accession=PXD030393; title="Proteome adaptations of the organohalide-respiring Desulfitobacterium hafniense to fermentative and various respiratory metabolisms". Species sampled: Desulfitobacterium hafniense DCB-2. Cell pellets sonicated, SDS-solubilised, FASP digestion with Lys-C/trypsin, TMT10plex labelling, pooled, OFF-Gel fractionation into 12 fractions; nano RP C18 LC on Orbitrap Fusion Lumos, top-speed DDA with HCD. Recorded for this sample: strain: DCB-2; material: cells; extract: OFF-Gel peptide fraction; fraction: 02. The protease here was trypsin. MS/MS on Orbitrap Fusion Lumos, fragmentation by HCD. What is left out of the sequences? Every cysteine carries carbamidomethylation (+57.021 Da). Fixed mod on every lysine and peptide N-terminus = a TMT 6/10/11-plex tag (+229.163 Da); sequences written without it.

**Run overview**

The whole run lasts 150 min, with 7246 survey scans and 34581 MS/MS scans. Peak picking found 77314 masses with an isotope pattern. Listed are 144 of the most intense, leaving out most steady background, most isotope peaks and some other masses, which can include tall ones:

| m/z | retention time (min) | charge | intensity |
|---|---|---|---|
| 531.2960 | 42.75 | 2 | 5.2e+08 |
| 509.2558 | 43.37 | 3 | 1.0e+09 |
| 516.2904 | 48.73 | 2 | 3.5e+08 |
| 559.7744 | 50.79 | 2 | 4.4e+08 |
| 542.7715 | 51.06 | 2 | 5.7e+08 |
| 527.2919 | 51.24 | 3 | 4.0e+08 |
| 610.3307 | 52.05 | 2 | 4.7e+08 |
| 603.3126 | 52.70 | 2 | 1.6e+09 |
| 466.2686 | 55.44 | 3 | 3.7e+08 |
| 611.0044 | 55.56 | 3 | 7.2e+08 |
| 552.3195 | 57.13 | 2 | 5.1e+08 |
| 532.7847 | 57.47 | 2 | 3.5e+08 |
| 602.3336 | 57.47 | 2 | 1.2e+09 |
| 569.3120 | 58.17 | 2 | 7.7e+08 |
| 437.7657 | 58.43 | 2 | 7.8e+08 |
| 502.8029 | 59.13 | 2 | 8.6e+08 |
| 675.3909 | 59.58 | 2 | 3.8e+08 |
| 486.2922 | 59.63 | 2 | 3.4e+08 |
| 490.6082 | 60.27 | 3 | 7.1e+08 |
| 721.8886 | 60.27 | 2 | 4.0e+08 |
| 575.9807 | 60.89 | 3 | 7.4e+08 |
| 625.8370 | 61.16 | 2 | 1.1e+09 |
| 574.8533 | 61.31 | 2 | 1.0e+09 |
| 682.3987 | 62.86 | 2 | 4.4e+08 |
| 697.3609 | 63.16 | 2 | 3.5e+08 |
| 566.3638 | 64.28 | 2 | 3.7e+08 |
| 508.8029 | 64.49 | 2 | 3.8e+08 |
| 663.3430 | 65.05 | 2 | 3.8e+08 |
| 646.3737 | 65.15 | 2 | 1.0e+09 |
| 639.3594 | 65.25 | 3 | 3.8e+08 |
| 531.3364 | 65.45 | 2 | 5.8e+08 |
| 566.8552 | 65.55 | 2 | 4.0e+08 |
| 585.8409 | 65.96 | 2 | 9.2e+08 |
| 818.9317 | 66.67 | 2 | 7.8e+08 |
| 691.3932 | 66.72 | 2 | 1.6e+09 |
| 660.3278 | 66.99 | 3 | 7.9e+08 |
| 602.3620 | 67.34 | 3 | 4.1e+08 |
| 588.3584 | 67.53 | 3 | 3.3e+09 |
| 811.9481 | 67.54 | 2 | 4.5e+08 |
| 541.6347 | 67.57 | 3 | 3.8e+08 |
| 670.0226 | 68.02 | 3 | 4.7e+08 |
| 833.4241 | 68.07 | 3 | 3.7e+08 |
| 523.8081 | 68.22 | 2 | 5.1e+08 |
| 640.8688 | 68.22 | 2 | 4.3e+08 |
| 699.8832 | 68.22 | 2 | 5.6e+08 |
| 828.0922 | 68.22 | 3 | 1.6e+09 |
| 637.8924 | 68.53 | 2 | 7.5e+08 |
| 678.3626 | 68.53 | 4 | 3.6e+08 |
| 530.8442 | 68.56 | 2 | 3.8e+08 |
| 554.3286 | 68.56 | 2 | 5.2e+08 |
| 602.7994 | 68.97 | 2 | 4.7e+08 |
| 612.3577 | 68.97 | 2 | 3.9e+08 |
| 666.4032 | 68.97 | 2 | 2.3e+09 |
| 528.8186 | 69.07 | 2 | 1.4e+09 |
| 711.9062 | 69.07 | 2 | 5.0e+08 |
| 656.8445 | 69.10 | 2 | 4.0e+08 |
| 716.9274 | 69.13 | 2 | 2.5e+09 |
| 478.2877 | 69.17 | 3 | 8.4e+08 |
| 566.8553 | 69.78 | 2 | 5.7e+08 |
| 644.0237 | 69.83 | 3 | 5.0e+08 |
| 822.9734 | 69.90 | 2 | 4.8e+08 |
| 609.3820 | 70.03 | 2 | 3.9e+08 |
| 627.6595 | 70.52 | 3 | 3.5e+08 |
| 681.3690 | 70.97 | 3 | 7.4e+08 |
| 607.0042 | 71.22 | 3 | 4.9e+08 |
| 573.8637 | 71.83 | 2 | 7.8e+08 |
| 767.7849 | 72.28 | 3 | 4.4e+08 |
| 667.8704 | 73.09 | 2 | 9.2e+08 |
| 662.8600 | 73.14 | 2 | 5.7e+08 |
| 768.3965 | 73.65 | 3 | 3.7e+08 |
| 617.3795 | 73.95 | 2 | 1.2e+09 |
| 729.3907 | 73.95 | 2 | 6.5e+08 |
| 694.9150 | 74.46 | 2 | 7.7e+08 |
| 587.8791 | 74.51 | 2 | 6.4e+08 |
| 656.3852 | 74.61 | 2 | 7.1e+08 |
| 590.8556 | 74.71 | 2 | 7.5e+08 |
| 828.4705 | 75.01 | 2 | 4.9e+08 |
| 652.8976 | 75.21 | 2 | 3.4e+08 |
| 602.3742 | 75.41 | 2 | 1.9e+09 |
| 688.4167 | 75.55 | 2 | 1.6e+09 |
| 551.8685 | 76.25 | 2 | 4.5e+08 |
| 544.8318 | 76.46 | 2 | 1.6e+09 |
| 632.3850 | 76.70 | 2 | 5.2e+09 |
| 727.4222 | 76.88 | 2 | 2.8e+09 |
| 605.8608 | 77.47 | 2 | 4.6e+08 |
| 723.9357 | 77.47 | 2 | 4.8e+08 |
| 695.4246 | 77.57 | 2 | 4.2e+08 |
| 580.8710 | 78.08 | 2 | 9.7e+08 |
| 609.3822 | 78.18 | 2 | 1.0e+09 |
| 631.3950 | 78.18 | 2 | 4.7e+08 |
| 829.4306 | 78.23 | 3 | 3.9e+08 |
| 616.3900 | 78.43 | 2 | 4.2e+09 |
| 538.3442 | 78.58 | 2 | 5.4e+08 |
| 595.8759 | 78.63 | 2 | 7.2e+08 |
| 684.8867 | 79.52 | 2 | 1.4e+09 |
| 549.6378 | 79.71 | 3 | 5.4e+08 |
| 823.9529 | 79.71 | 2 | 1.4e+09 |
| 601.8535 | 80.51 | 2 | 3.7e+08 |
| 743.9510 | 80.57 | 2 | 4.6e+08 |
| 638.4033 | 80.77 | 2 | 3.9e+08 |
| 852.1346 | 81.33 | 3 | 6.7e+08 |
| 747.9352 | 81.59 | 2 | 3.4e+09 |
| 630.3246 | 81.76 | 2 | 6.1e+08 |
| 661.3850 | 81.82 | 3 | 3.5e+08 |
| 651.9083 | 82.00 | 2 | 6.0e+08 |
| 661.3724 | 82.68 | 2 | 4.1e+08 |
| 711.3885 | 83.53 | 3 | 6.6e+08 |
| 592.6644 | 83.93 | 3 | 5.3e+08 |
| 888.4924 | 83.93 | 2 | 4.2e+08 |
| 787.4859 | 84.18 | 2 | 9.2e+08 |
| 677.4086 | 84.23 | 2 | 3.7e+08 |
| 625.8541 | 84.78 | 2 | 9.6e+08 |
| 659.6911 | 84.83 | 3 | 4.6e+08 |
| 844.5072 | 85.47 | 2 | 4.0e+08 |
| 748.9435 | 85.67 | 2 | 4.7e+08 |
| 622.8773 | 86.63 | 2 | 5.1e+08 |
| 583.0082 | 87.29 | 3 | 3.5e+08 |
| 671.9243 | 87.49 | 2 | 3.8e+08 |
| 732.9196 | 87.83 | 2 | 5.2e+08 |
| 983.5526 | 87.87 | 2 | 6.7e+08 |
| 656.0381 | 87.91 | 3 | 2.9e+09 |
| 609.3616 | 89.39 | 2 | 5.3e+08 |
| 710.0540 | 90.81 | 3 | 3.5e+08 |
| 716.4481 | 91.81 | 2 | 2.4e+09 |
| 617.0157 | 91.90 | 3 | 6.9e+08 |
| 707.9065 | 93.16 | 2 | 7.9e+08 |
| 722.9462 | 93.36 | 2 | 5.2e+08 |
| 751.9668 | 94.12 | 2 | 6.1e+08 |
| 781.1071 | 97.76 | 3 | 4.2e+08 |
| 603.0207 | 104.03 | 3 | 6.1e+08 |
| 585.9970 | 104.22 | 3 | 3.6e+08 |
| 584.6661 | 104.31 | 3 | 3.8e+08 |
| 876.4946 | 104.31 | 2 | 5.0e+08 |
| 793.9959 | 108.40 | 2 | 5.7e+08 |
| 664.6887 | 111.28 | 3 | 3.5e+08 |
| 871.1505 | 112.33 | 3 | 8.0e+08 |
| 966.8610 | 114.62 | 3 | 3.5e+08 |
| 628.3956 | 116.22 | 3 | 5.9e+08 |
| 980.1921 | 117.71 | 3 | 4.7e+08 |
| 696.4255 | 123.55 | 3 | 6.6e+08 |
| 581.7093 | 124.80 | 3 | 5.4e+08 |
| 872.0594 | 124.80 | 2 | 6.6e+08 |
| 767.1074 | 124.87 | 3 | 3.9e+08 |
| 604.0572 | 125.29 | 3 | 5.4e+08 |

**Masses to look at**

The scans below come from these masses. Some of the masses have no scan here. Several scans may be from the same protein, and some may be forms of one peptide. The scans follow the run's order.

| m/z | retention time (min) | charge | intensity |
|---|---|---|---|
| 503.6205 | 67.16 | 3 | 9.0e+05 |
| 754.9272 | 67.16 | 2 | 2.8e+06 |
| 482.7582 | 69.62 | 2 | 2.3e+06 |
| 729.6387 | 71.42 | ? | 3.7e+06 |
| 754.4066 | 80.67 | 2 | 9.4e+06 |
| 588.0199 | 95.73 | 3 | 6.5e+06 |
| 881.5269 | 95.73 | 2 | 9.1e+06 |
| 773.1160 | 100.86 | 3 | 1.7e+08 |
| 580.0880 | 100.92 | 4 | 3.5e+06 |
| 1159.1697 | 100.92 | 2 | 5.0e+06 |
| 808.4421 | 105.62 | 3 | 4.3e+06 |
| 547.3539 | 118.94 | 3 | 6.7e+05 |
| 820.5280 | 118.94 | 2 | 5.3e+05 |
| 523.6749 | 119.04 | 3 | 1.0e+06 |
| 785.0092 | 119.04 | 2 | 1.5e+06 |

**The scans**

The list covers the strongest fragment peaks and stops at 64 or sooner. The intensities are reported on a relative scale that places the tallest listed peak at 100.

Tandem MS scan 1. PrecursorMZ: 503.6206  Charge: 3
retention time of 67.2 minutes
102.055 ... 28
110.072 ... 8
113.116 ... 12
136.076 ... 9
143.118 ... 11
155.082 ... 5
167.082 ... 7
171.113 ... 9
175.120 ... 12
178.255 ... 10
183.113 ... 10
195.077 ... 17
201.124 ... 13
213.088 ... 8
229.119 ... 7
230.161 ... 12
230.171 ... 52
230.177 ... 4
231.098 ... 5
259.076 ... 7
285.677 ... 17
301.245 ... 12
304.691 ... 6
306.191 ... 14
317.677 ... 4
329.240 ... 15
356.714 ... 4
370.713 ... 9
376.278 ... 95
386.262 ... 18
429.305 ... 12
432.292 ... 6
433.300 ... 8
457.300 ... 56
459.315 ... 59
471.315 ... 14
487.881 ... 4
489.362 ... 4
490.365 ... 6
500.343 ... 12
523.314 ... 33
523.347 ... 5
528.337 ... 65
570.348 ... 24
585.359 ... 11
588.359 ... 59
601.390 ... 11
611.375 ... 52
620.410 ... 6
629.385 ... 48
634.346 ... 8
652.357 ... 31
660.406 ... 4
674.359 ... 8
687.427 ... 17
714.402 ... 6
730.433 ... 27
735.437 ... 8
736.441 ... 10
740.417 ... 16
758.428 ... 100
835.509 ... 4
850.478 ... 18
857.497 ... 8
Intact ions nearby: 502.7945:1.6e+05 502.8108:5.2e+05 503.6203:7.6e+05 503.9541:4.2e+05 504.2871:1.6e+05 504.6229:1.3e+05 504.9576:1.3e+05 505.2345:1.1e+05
Labelled peaks:
102.055 imm E
201.124 int EV-CO
213.088 int TE-H2O
229.119 int EV
230.171 whole tag
231.098 int TE
301.245 a1
317.677 y3-H2O 2+
329.240 b1
376.278 y1
386.262 b2
429.305 a3
457.300 b3
459.315 y2-CH4SO
500.343 a4
523.314 y2
528.337 b4
588.359 y3-CH4SO
601.390 a5
611.375 b5-H2O
629.385 b5
634.346 y3-H2O
652.357 y3
687.427 y4-CH4SO
730.433 a6
740.417 b6-H2O
758.428 b6
857.497 b7
Candidate peptides: {"VGAATEVEM(+15.99)K": "99%"}

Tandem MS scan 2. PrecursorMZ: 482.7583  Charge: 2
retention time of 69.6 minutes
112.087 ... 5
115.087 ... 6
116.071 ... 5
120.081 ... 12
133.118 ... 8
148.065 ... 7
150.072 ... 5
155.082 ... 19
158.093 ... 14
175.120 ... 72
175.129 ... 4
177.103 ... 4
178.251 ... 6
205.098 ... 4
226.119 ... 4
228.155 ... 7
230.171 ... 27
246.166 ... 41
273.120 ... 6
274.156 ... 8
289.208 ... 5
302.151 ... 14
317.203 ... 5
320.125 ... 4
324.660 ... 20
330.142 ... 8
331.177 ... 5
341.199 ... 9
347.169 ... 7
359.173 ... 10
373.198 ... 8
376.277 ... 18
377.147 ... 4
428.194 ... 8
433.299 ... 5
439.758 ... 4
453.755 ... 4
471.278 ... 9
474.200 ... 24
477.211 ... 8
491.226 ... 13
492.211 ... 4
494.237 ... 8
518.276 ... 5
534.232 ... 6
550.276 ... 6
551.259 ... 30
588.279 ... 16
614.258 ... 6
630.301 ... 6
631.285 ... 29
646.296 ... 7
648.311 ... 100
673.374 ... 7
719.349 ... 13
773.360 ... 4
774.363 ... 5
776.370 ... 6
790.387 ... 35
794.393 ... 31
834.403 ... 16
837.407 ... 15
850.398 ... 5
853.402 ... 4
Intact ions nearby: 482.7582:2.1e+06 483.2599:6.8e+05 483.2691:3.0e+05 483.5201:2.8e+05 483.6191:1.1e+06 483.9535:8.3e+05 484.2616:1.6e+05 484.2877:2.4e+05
Labelled peaks: none made
Candidate peptides: not identified

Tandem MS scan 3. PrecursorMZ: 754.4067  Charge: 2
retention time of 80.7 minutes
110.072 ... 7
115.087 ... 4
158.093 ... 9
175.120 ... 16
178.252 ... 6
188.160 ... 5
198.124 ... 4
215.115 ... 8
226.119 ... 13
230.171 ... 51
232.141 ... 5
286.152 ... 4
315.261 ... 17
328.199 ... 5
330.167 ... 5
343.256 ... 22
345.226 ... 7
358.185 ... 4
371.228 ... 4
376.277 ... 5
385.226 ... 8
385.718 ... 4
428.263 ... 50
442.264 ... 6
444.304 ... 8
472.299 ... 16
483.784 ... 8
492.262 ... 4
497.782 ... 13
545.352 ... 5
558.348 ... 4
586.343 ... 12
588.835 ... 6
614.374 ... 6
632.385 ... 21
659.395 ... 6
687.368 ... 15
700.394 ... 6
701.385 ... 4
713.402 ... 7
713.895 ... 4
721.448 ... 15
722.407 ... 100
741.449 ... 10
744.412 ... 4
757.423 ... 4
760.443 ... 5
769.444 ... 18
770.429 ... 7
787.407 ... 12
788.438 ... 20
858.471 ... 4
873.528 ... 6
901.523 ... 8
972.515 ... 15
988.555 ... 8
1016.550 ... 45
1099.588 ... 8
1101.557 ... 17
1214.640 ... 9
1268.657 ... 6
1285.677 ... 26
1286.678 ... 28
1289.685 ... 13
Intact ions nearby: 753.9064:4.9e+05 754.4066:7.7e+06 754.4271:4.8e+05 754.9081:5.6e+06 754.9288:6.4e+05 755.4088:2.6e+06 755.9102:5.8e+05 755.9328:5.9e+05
Labelled peaks:
158.093 y1-NH3
175.120 y1
215.115 y2-NH3
230.171 whole tag
232.141 y2
315.261 a1
328.199 y3-NH3
330.167 int TID
343.256 b1
345.226 y3
428.263 y4-CH4SO
444.304 a2
472.299 b2
492.262 y4
558.348 a3
586.343 b3
722.407 prec-CH4SO 2+
757.423 y7-CH4SO
760.443 a5
770.429 b5-H2O
788.438 b5
858.471 y8-CH4SO
873.528 a6
901.523 b6
972.515 y9-CH4SO
988.555 a7
1016.550 b7
1099.588 b8-CH4SO
1101.557 y10-CH4SO
Candidate peptides: {"LENTTIDM(+15.99)LGR": "99%"}

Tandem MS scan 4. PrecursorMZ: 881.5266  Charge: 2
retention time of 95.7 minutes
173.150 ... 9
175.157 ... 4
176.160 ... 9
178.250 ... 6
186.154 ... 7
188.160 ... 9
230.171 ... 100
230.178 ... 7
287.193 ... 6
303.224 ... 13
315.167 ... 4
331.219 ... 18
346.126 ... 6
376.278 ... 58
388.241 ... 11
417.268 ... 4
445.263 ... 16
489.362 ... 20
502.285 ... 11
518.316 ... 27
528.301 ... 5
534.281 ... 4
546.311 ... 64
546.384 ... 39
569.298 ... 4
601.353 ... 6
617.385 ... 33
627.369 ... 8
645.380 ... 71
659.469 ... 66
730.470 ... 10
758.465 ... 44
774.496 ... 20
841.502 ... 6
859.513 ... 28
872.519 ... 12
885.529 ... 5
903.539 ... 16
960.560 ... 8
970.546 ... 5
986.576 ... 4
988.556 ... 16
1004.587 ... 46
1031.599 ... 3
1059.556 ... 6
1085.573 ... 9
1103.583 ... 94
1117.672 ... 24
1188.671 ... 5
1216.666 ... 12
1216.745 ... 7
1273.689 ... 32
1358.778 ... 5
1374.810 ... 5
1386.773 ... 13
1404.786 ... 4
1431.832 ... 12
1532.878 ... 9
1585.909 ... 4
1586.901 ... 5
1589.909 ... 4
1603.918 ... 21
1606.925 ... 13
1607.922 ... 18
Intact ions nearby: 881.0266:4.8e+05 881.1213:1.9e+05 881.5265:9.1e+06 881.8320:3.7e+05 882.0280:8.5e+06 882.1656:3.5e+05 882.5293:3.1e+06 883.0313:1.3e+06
Labelled peaks:
230.171 whole tag
303.224 a1
315.167 int GGTV
331.219 b1
346.126 int TED
376.278 y1
388.241 b2
417.268 a3
445.263 b3
489.362 y2
518.316 a4
528.301 b4-H2O
546.311 b4
546.384 y3
617.385 a5
627.369 b5-H2O
645.380 b5
659.469 y4
730.470 a6
758.465 b6
774.496 y5
841.502 b7-H2O
859.513 b7
872.519 prec-H2O 2+
885.529 y6-H2O
903.539 y6
960.560 a8
970.546 b8-H2O
986.576 y7-H2O
988.556 b8
1004.587 y7
1085.573 b9-H2O
1103.583 b9
1117.672 y8
1188.671 a10
1216.666 b10
1216.745 y9
1273.689 b11
1358.778 a12
1374.810 y11
1386.773 b12
1431.832 y12
Candidate peptides: {"TGGTVITEDLGLK": "99%"}

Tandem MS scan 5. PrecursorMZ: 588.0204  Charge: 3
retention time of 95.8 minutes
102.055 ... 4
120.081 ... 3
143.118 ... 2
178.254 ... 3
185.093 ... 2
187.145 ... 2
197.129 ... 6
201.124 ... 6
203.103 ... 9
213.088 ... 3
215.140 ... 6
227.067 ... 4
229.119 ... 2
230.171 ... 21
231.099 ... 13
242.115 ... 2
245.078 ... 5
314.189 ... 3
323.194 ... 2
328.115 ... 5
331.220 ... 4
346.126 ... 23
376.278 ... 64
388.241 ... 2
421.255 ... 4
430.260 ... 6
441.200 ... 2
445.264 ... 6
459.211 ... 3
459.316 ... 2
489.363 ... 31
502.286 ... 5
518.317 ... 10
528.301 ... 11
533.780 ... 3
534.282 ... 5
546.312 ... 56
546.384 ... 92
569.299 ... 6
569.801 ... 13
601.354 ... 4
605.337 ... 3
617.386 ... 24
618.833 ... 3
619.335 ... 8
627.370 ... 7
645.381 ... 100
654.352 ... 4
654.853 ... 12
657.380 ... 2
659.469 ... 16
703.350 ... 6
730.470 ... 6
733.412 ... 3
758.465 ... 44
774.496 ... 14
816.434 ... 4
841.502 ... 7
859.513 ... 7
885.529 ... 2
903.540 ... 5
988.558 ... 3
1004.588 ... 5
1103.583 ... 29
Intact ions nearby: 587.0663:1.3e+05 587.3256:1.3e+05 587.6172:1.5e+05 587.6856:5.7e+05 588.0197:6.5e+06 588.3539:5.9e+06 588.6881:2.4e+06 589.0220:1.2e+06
The same neutral mass as scan 4, at another charge and at about the same time. Recurring here: that scan's b9, y1, y2, y3, y4, y5, y6 and y7.
Labelled peaks:
102.055 imm E
187.145 int IT-CO
197.129 int IT-H2O
201.124 int TV
203.103 int TE-CO
213.088 int TE-H2O
215.140 int IT
227.067 int ED-H2O
229.119 int DL
230.171 whole tag
231.099 int TE
245.078 int ED
328.115 int TED-H2O
331.220 b1
346.126 int TED
376.278 y1
388.241 b2
445.264 b3
459.211 int ITED
489.363 y2
518.317 a4
528.301 b4-H2O
546.312 b4
546.384 y3
617.386 a5
627.370 b5-H2O
645.381 b5
659.469 y4
730.470 a6
758.465 b6
774.496 y5
841.502 b7-H2O
859.513 b7
885.529 y6-H2O
903.540 y6
988.558 b8
1004.588 y7
1103.583 b9
Candidate peptides: {"TGGTVITEDLGLK": "99%"}

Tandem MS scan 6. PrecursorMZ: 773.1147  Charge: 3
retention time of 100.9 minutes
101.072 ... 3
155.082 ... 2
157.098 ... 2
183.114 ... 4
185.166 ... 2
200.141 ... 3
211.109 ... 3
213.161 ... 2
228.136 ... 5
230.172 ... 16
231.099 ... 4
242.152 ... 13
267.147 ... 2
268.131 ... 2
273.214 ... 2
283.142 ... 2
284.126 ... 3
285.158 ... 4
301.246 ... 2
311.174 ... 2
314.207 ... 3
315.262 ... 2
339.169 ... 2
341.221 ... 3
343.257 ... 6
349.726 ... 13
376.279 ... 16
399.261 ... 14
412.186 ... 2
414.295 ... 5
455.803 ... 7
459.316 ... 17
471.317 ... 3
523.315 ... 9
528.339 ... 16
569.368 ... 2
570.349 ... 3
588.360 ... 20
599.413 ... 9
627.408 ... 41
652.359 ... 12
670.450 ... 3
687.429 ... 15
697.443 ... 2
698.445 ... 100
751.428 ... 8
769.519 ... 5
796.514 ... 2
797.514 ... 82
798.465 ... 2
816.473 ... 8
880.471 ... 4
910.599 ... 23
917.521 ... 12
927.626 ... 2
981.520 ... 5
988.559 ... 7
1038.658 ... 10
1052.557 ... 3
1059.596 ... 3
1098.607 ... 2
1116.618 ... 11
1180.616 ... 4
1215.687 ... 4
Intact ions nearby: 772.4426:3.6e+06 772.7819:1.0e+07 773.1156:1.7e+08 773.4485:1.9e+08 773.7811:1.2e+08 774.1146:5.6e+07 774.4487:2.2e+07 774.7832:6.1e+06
Against scan 1, this peptide measures about 808.48 Da heavier. The peaks in common include that scan's y1, y2 and y3.
Labelled peaks:
101.072 imm Q
157.098 int GV
185.166 int VI-CO
200.141 int QV-CO
213.161 int VI
228.136 int QV
230.172 whole tag
231.099 int TE
242.152 int IQ
285.158 int QVG
315.262 a1
341.221 int VIQ
343.257 b1
376.279 y1
414.295 b2
459.316 y2-CH4SO
471.317 b3
523.315 y2
528.339 b4
588.360 y3-CH4SO
599.413 a5
627.408 b5
652.359 y3
670.450 a6
687.429 y4-CH4SO
698.445 b6
751.428 y4
769.519 a7
797.514 b7
816.473 y5-CH4SO
880.471 y5
910.599 b8
917.521 y6-CH4SO
981.520 y6
988.559 y7-CH4SO
1038.658 b9
1052.557 y7
1059.596 y8-CH4SO
1116.618 y9-CH4SO
1180.616 y9
1215.687 y10-CH4SO
Candidate peptides: {"LAGGVAVIQVGAATEVEM(+15.99)K": "99%"}

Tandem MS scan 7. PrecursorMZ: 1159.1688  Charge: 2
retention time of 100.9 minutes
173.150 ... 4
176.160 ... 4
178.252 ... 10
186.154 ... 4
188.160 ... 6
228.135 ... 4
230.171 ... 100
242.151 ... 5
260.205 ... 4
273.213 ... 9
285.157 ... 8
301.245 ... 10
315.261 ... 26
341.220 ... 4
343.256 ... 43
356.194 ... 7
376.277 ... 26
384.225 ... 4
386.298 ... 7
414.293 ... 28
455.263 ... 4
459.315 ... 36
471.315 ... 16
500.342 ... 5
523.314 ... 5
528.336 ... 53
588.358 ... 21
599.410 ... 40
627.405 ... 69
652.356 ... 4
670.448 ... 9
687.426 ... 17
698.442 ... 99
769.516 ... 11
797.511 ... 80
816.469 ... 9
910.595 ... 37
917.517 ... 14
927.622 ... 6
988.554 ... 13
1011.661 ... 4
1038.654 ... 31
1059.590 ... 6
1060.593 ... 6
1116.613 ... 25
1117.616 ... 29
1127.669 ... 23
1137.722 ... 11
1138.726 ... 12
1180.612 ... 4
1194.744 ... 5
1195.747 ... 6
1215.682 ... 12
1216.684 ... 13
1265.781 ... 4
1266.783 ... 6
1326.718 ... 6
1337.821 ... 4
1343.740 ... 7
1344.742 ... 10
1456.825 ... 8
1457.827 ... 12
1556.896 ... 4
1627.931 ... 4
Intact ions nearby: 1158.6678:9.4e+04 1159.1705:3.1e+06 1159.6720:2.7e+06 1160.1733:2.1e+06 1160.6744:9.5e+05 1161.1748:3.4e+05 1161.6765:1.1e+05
The same neutral mass as scan 6, in a different charge state and at about the same time. The peaks in common include scan 6's b6, b7, b8, b9, y1, y2, y3 and y9.
Labelled peaks:
228.135 int QV
230.171 whole tag
242.151 int IQ
285.157 int QVG
315.261 a1
341.220 int VIQ
343.256 b1
356.194 int QVGA
376.277 y1
386.298 a2
414.293 b2
459.315 y2-CH4SO
471.315 b3
500.342 a4
523.314 y2
528.336 b4
588.358 y3-CH4SO
599.410 a5
627.405 b5
652.356 y3
670.448 a6
687.426 y4-CH4SO
698.442 b6
769.516 a7
797.511 b7
816.469 y5-CH4SO
910.595 b8
917.517 y6-CH4SO
988.554 y7-CH4SO
1038.654 b9
1059.590 y8-CH4SO
1060.593 y8-CH4SO isotope
1116.613 y9-CH4SO
1117.616 y9-CH4SO isotope
1137.722 b10
1138.726 b10 isotope
1180.612 y9
1194.744 b11
1195.747 b11 isotope
1215.682 y10-CH4SO
1216.684 y10-CH4SO isotope
1265.781 b12
1266.783 b12 isotope
1343.740 y11-CH4SO
1344.742 y11-CH4SO isotope
1456.825 y12-CH4SO
1457.827 y12-CH4SO isotope
Candidate peptides: {"LAGGVAVIQVGAATEVEM(+15.99)K": "99%"}

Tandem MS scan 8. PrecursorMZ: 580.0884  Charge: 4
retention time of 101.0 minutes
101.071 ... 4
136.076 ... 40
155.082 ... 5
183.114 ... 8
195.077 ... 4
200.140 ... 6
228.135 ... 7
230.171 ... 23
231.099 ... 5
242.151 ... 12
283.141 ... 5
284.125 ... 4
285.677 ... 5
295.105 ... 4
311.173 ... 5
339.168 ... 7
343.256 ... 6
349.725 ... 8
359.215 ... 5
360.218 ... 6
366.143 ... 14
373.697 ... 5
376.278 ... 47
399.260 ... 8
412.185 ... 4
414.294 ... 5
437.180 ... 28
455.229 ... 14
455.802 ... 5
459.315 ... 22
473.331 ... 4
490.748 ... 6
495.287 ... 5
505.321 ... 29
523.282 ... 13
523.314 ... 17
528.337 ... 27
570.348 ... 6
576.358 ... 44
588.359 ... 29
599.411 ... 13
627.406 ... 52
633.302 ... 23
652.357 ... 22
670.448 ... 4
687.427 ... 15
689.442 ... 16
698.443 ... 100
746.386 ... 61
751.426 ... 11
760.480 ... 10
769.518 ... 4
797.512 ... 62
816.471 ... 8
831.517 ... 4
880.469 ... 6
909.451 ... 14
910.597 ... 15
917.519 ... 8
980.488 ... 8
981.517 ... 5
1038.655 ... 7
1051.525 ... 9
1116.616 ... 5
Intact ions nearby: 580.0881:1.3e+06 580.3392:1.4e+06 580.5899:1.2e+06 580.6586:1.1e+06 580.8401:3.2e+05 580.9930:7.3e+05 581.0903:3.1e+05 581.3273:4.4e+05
The same neutral mass as scan 7, in a different charge state and at about the same time. The peaks in common include that scan's b5, b6, b7, b8, b9, y1, y2 and y3.
Labelled peaks:
101.071 imm Q
228.135 int GVA
230.171 whole tag
343.256 b1
376.278 y1
414.294 b2
459.315 y2-CH4SO
523.314 y2
528.337 b4
588.359 y3-CH4SO
599.411 a5
627.406 b5
652.357 y3
670.448 a6
687.427 y4-CH4SO
698.443 b6
751.426 y4
769.518 a7
797.512 b7
816.471 y5-CH4SO
880.469 y5
910.597 b8
917.519 y6-CH4SO
981.517 y6
1038.655 b9
1116.616 y9-CH4SO
Candidate peptides: {"LAGGVAVIQVGAATEVEM(+15.99)K": "99%"}

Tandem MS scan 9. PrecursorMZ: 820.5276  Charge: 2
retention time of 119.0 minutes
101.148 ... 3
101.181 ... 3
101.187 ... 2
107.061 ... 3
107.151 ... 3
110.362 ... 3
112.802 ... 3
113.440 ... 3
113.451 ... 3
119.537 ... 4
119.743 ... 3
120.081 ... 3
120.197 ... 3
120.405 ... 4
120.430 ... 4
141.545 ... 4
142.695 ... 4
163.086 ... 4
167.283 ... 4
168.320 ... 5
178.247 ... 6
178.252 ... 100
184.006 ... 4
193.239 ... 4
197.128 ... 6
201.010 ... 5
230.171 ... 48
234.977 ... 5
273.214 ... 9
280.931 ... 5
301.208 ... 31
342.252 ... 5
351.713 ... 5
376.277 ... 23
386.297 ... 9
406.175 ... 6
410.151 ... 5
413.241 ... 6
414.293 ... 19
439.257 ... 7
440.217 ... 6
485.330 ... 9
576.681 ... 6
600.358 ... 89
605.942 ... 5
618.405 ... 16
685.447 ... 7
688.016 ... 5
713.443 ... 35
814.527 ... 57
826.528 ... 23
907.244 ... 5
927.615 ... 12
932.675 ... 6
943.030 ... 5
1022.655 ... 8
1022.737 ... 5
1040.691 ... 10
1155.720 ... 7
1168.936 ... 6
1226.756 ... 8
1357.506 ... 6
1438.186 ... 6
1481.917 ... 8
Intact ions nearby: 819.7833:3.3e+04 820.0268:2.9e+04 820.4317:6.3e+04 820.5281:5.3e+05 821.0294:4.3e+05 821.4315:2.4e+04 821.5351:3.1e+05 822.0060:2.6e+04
Labelled peaks:
197.128 int PV
230.171 whole tag
273.214 a1
301.208 b1
376.277 y1
386.297 a2
413.241 int IADI
414.293 b2
439.257 int DILP
485.330 b3
600.358 b4
618.405 y3
685.447 a5
713.443 b5
814.527 y5
826.528 b6
927.615 y6
1022.655 b8
1040.691 y7
1155.720 y8
1226.756 y9
Candidate peptides: {"AIADILPVLEK": "99%"}

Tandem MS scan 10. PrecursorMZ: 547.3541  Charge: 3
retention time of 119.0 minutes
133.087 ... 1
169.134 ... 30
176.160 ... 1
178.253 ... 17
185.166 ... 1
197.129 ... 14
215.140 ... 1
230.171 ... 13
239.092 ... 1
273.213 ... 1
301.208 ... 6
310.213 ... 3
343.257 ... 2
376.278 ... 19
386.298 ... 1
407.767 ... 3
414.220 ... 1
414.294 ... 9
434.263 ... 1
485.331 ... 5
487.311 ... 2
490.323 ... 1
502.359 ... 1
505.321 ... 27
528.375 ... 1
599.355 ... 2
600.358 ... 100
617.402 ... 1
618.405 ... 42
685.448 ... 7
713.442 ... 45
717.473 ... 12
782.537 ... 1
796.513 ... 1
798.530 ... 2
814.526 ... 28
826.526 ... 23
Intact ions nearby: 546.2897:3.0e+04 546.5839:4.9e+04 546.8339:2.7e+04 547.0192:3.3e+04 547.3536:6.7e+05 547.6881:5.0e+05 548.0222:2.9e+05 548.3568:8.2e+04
The same neutral mass as scan 9, in a different charge state and at about the same time. The peaks in common include scan 9's b2, b3, b4, b5, b6, y1, y3 and y5.
Labelled peaks:
169.134 int PV-CO
197.129 int PV
230.171 whole tag
273.213 a1
301.208 b1
310.213 int LPV
376.278 y1
386.298 a2
407.767 y5 2+
414.294 b2
485.331 b3
487.311 y2-H2O
505.321 y2
600.358 b4
618.405 y3
685.448 a5
713.442 b5
717.473 y4
796.513 y5-H2O
798.530 a6
814.526 y5
826.526 b6
Candidate peptides: {"AIADILPVLEK": "99%"}

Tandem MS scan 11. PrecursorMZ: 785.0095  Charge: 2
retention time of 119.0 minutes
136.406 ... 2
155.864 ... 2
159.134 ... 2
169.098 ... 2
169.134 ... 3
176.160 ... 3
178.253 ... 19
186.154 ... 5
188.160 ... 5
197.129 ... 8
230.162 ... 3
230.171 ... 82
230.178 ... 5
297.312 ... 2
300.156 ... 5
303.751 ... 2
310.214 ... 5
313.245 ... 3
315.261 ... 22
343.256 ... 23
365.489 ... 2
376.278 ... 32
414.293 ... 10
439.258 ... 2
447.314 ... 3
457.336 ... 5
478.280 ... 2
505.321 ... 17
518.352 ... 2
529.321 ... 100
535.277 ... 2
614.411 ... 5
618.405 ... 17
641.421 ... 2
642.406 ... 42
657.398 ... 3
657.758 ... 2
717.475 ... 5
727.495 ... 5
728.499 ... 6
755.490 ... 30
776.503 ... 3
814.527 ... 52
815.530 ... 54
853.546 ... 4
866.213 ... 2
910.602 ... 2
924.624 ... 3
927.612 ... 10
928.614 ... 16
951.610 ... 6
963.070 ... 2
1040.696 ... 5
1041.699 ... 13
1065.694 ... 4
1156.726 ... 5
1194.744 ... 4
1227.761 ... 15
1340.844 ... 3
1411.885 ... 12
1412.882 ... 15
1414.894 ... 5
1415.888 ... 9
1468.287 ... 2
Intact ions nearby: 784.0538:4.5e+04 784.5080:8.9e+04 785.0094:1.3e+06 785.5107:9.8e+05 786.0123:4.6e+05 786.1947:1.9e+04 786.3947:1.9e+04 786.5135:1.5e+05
Compared with scan 10, the neutral mass is about 71.04 Da lighter. Shared peaks include that scan's y1, y2, y3, y4 and y5. Moved by the same mass: scan 10's b2 to 343.256 (b1 here), b3 to 414.293 (b2 here), b4 to 529.321 (b3 here), b5 to 642.406 (b4 here), b6 to 755.490 (b5 here).
Labelled peaks:
169.134 int PV-CO
197.129 int PV
230.171 whole tag
300.156 int ADI
310.214 int LPV
315.261 a1
343.256 b1
376.278 y1
414.293 b2
439.258 int DILP
505.321 y2
529.321 b3
614.411 a4
618.405 y3
642.406 b4
717.475 y4
727.495 a5
755.490 b5
776.503 prec-NH3 2+
814.527 y5
815.530 y5 isotope
927.612 y6
951.610 b7
1040.696 y7
Candidate peptides: {"IADILPVLEK": "99%"}

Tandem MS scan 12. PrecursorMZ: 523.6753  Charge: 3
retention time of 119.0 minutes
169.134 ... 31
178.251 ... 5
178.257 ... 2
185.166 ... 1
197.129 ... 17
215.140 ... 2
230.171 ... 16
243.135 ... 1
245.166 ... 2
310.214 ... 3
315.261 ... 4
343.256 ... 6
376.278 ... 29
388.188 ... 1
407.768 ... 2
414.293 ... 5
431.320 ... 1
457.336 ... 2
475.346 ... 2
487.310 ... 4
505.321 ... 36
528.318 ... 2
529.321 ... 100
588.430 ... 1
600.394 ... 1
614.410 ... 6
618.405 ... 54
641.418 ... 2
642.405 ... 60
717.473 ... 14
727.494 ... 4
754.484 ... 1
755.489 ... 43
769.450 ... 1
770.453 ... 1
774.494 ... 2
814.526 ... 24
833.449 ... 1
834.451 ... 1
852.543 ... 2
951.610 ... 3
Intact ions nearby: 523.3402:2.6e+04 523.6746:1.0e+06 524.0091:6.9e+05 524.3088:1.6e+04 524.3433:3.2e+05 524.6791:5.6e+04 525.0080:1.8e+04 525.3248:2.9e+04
The same neutral mass as scan 11, at another charge and at about the same time. Recurring here: that scan's b4, b5, b7, y1, y2, y3, y4 and y5.
Labelled peaks:
169.134 int PV-CO
197.129 int PV
215.140 int LE-CO
230.171 whole tag
243.135 int LE
310.214 int LPV
315.261 a1
343.256 b1
376.278 y1
407.768 y5 2+
414.293 b2
487.310 y2-H2O
505.321 y2
529.321 b3
600.394 y3-H2O
614.410 a4
618.405 y3
642.405 b4
717.473 y4
727.494 a5
755.489 b5
814.526 y5
852.543 b6
951.610 b7
Candidate peptides: {"IADILPVLEK": "99%"}

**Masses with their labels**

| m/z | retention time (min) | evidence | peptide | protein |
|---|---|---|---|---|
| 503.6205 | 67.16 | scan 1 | VGAATEVEM(+15.99)K | groEL |
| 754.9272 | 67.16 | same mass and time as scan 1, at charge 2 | VGAATEVEM(+15.99)K | groEL |
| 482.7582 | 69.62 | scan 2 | unknown | - |
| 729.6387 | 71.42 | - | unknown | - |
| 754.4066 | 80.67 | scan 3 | LENTTIDM(+15.99)LGR | groEL |
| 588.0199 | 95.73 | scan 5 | TGGTVITEDLGLK | groEL |
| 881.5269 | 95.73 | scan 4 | TGGTVITEDLGLK | groEL |
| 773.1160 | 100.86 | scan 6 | LAGGVAVIQVGAATEVEM(+15.99)K | groEL |
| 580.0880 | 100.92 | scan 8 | LAGGVAVIQVGAATEVEM(+15.99)K | groEL |
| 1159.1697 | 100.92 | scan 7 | LAGGVAVIQVGAATEVEM(+15.99)K | groEL |
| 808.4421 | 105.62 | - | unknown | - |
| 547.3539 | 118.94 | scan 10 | AIADILPVLEK | groEL |
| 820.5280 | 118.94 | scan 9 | AIADILPVLEK | groEL |
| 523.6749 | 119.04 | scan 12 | IADILPVLEK | groEL |
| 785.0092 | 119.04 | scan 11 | IADILPVLEK | groEL |

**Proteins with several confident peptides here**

- Scans 1, 3, 4, 5, 6, 7, 8, 9, 10, 11 and 12: 6 peptides of Chaperonin GroEL (groEL, B8FNT7). These scans cover residues 227-237, 294-317 and 370-388 of its 544 residues.